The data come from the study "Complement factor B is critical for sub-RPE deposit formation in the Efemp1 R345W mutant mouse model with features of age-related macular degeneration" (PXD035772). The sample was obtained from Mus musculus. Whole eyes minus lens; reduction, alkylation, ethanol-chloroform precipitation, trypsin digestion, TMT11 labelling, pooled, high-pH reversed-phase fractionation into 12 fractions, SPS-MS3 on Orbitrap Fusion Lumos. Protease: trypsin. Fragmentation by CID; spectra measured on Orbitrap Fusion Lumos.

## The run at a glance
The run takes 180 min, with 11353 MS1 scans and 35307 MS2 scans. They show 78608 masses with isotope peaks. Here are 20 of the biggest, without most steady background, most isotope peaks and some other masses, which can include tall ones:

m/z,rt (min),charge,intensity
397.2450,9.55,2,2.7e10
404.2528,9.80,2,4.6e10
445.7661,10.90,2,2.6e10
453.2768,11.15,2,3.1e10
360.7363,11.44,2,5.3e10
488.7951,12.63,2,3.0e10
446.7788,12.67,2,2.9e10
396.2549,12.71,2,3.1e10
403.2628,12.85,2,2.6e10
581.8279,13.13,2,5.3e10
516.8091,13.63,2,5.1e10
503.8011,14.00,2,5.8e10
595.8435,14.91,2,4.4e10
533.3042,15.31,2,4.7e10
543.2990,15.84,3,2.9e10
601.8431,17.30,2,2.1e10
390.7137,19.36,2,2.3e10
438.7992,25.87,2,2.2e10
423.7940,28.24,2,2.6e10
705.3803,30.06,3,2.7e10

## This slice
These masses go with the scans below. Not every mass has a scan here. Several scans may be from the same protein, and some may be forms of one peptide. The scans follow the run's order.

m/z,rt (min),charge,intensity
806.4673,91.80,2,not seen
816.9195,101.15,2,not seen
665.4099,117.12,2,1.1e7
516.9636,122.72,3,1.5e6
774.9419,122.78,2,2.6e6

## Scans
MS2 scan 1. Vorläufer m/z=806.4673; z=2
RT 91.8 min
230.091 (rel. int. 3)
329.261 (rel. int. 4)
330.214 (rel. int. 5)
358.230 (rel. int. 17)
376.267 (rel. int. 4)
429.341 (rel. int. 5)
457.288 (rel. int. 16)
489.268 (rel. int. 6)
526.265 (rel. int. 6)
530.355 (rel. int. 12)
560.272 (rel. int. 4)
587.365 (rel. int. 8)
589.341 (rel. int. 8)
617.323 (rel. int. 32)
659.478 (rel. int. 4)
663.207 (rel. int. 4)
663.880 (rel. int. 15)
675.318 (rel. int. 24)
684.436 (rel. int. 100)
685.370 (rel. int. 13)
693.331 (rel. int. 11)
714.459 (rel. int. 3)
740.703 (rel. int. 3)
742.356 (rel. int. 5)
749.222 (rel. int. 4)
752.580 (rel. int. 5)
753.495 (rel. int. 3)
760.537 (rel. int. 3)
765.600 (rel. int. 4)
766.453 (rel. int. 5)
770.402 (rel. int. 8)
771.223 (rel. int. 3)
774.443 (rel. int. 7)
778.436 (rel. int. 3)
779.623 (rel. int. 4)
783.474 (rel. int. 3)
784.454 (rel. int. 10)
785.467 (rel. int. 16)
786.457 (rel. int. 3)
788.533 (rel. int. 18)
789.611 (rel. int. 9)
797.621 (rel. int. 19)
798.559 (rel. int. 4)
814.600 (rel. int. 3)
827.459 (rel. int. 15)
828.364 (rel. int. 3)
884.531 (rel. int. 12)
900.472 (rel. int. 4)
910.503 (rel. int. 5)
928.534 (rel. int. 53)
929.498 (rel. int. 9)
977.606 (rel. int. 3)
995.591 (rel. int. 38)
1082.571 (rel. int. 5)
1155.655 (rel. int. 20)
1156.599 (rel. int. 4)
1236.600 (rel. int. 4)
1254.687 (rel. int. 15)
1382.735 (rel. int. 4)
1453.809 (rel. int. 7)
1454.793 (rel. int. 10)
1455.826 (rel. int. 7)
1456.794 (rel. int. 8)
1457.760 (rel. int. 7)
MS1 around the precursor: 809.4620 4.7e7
Possible identities:
* (tmt)-QVC(cam)PLTPGPGK(tmt) (high)
Fragment annotation: 376.267: y(1); 530.355: y(3); 587.365: y(4); 684.436: y(5); 785.467: y(6); 995.591: y(8); 1155.655: y(9); 1254.687: y(10); 358.230: b(1); 457.288: b(2); 617.323: b(3); 827.459: b(5); 928.534: b(6); 1082.571: b(8); 977.606: y(8)-H2O; 910.503: b(6)-H2O; 589.341: a(3); 786.457: y(6) isotope

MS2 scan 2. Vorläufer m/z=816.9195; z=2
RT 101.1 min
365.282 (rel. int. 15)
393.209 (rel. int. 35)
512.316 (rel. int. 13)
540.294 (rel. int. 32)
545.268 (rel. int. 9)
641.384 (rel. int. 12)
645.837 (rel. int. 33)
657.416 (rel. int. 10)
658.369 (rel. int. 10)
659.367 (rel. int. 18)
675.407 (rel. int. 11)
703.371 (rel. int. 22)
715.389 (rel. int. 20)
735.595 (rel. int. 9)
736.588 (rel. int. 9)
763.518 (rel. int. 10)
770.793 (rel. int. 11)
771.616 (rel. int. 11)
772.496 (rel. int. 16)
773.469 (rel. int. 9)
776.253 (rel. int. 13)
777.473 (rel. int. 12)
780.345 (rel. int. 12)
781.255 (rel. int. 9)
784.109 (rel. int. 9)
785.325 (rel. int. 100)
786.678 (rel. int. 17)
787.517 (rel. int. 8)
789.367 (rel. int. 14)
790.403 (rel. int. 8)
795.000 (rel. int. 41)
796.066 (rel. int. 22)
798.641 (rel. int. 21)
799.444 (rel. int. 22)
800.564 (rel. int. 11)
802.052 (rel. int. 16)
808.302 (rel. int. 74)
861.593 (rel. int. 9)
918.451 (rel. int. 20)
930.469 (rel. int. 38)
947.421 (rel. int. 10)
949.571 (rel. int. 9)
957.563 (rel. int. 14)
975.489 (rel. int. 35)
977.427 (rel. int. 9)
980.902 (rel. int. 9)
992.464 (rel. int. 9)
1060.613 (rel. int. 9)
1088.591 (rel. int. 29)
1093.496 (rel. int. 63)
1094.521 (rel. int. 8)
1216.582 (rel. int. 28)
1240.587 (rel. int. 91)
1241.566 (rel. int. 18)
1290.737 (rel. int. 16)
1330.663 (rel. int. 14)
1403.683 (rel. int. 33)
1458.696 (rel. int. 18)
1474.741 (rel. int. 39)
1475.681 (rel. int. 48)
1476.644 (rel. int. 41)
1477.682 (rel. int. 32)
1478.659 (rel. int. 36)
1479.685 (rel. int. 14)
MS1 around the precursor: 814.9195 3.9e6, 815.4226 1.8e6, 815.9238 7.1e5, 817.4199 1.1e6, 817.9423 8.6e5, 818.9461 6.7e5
Possible identities:
* (tmt)-YFYNTGLQNQR (high)
Fragment annotation: 545.268: y(4); 658.369: y(5); 715.389: y(6); 930.469: y(8); 1093.496: y(9); 1240.587: y(10); 540.294: b(2); 703.371: b(3); 918.451: b(5); 975.489: b(6); 1088.591: b(7); 1216.582: b(8); 1330.663: b(9); 1458.696: b(10); 512.316: a(2)

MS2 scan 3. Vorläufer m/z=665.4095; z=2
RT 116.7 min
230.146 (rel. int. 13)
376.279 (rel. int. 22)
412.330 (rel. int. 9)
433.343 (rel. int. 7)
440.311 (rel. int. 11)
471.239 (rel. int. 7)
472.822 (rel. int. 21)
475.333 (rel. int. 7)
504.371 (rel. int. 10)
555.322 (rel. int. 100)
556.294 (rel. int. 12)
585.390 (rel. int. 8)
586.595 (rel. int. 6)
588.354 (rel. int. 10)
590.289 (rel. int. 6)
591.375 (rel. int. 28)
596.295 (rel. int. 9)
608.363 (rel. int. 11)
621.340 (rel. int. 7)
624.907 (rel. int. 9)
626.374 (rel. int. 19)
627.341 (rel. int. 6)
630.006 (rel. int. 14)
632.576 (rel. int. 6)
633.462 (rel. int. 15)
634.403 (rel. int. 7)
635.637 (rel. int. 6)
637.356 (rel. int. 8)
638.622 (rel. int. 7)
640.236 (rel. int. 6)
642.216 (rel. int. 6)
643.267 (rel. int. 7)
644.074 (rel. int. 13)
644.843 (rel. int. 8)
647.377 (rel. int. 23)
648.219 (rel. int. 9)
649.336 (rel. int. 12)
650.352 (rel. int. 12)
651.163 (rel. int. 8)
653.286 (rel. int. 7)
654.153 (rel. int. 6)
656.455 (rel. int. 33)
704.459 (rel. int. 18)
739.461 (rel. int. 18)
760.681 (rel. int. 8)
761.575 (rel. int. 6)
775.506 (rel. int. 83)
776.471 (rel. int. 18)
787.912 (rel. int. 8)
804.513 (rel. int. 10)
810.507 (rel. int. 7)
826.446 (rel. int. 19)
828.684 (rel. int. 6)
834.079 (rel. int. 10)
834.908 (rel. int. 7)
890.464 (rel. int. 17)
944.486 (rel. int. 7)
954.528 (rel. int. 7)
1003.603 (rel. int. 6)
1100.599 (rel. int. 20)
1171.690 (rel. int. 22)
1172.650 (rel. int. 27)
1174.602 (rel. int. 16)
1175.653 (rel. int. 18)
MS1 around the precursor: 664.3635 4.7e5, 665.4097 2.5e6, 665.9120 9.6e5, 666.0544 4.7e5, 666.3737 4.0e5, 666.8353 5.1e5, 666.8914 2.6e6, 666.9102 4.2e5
Possible identities:
* (tmt)-PLDAISQK(tmt) (high)
Fragment annotation: 376.279: y(1); 591.375: y(3); 704.459: y(4); 775.506: y(5); 1003.603: y(7); 440.311: b(2); 626.374: b(4); 739.461: b(5); 608.363: b(4)-H2O

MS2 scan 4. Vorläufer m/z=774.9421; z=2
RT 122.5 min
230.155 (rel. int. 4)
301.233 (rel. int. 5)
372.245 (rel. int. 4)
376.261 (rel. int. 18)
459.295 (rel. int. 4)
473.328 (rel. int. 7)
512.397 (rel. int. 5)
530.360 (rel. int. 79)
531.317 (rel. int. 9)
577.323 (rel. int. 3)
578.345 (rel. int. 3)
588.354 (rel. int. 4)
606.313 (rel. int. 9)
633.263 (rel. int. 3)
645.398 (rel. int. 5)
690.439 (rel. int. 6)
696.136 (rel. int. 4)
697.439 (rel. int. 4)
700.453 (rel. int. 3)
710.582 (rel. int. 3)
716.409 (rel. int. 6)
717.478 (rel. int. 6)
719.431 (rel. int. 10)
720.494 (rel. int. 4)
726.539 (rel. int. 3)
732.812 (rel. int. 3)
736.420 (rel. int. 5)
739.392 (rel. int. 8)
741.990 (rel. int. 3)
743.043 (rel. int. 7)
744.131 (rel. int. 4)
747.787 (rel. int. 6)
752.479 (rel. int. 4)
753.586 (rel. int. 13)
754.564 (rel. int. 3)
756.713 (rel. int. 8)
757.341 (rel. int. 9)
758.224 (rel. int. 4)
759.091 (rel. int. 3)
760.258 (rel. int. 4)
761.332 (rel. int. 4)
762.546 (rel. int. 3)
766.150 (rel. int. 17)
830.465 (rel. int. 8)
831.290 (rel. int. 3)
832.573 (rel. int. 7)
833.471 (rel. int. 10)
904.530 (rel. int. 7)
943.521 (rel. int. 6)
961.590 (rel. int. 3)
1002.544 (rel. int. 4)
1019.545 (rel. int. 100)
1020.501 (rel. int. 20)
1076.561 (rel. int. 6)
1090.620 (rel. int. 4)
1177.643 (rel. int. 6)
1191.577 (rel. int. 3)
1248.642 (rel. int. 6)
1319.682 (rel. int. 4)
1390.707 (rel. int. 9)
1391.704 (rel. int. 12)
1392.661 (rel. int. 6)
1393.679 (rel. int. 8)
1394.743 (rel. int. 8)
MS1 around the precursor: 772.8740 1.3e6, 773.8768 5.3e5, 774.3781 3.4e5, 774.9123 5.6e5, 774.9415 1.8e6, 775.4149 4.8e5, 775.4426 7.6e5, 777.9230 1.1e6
Possible identities:
* (tmt)-AASFLNADGPK(tmt) (high)
Fragment annotation: 376.261: y(1); 473.328: y(2); 530.360: y(3); 645.398: y(4); 716.409: y(5); 830.465: y(6); 943.521: y(7); 1090.620: y(8); 1177.643: y(9); 1248.642: y(10); 372.245: b(2); 719.431: b(5); 833.471: b(6); 904.530: b(7); 1019.545: b(8); 1076.561: b(9); 588.354: b(4)-H2O; 1002.544: b(8)-NH3

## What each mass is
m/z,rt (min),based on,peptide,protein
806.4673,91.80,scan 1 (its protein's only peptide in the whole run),(tmt)-QVC(cam)PLTPGPGK(tmt),C2cd2l (rests on one peptide)
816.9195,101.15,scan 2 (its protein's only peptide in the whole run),(tmt)-YFYNTGLQNQR,Prep (rests on one peptide)
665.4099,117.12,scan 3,(tmt)-PLDAISQK(tmt),Arfgef1
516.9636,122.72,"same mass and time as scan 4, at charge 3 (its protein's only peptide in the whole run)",(tmt)-AASFLNADGPK(tmt),Sh3pxd2b (rests on one peptide)
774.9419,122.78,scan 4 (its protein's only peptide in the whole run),(tmt)-AASFLNADGPK(tmt),Sh3pxd2b (rests on one peptide)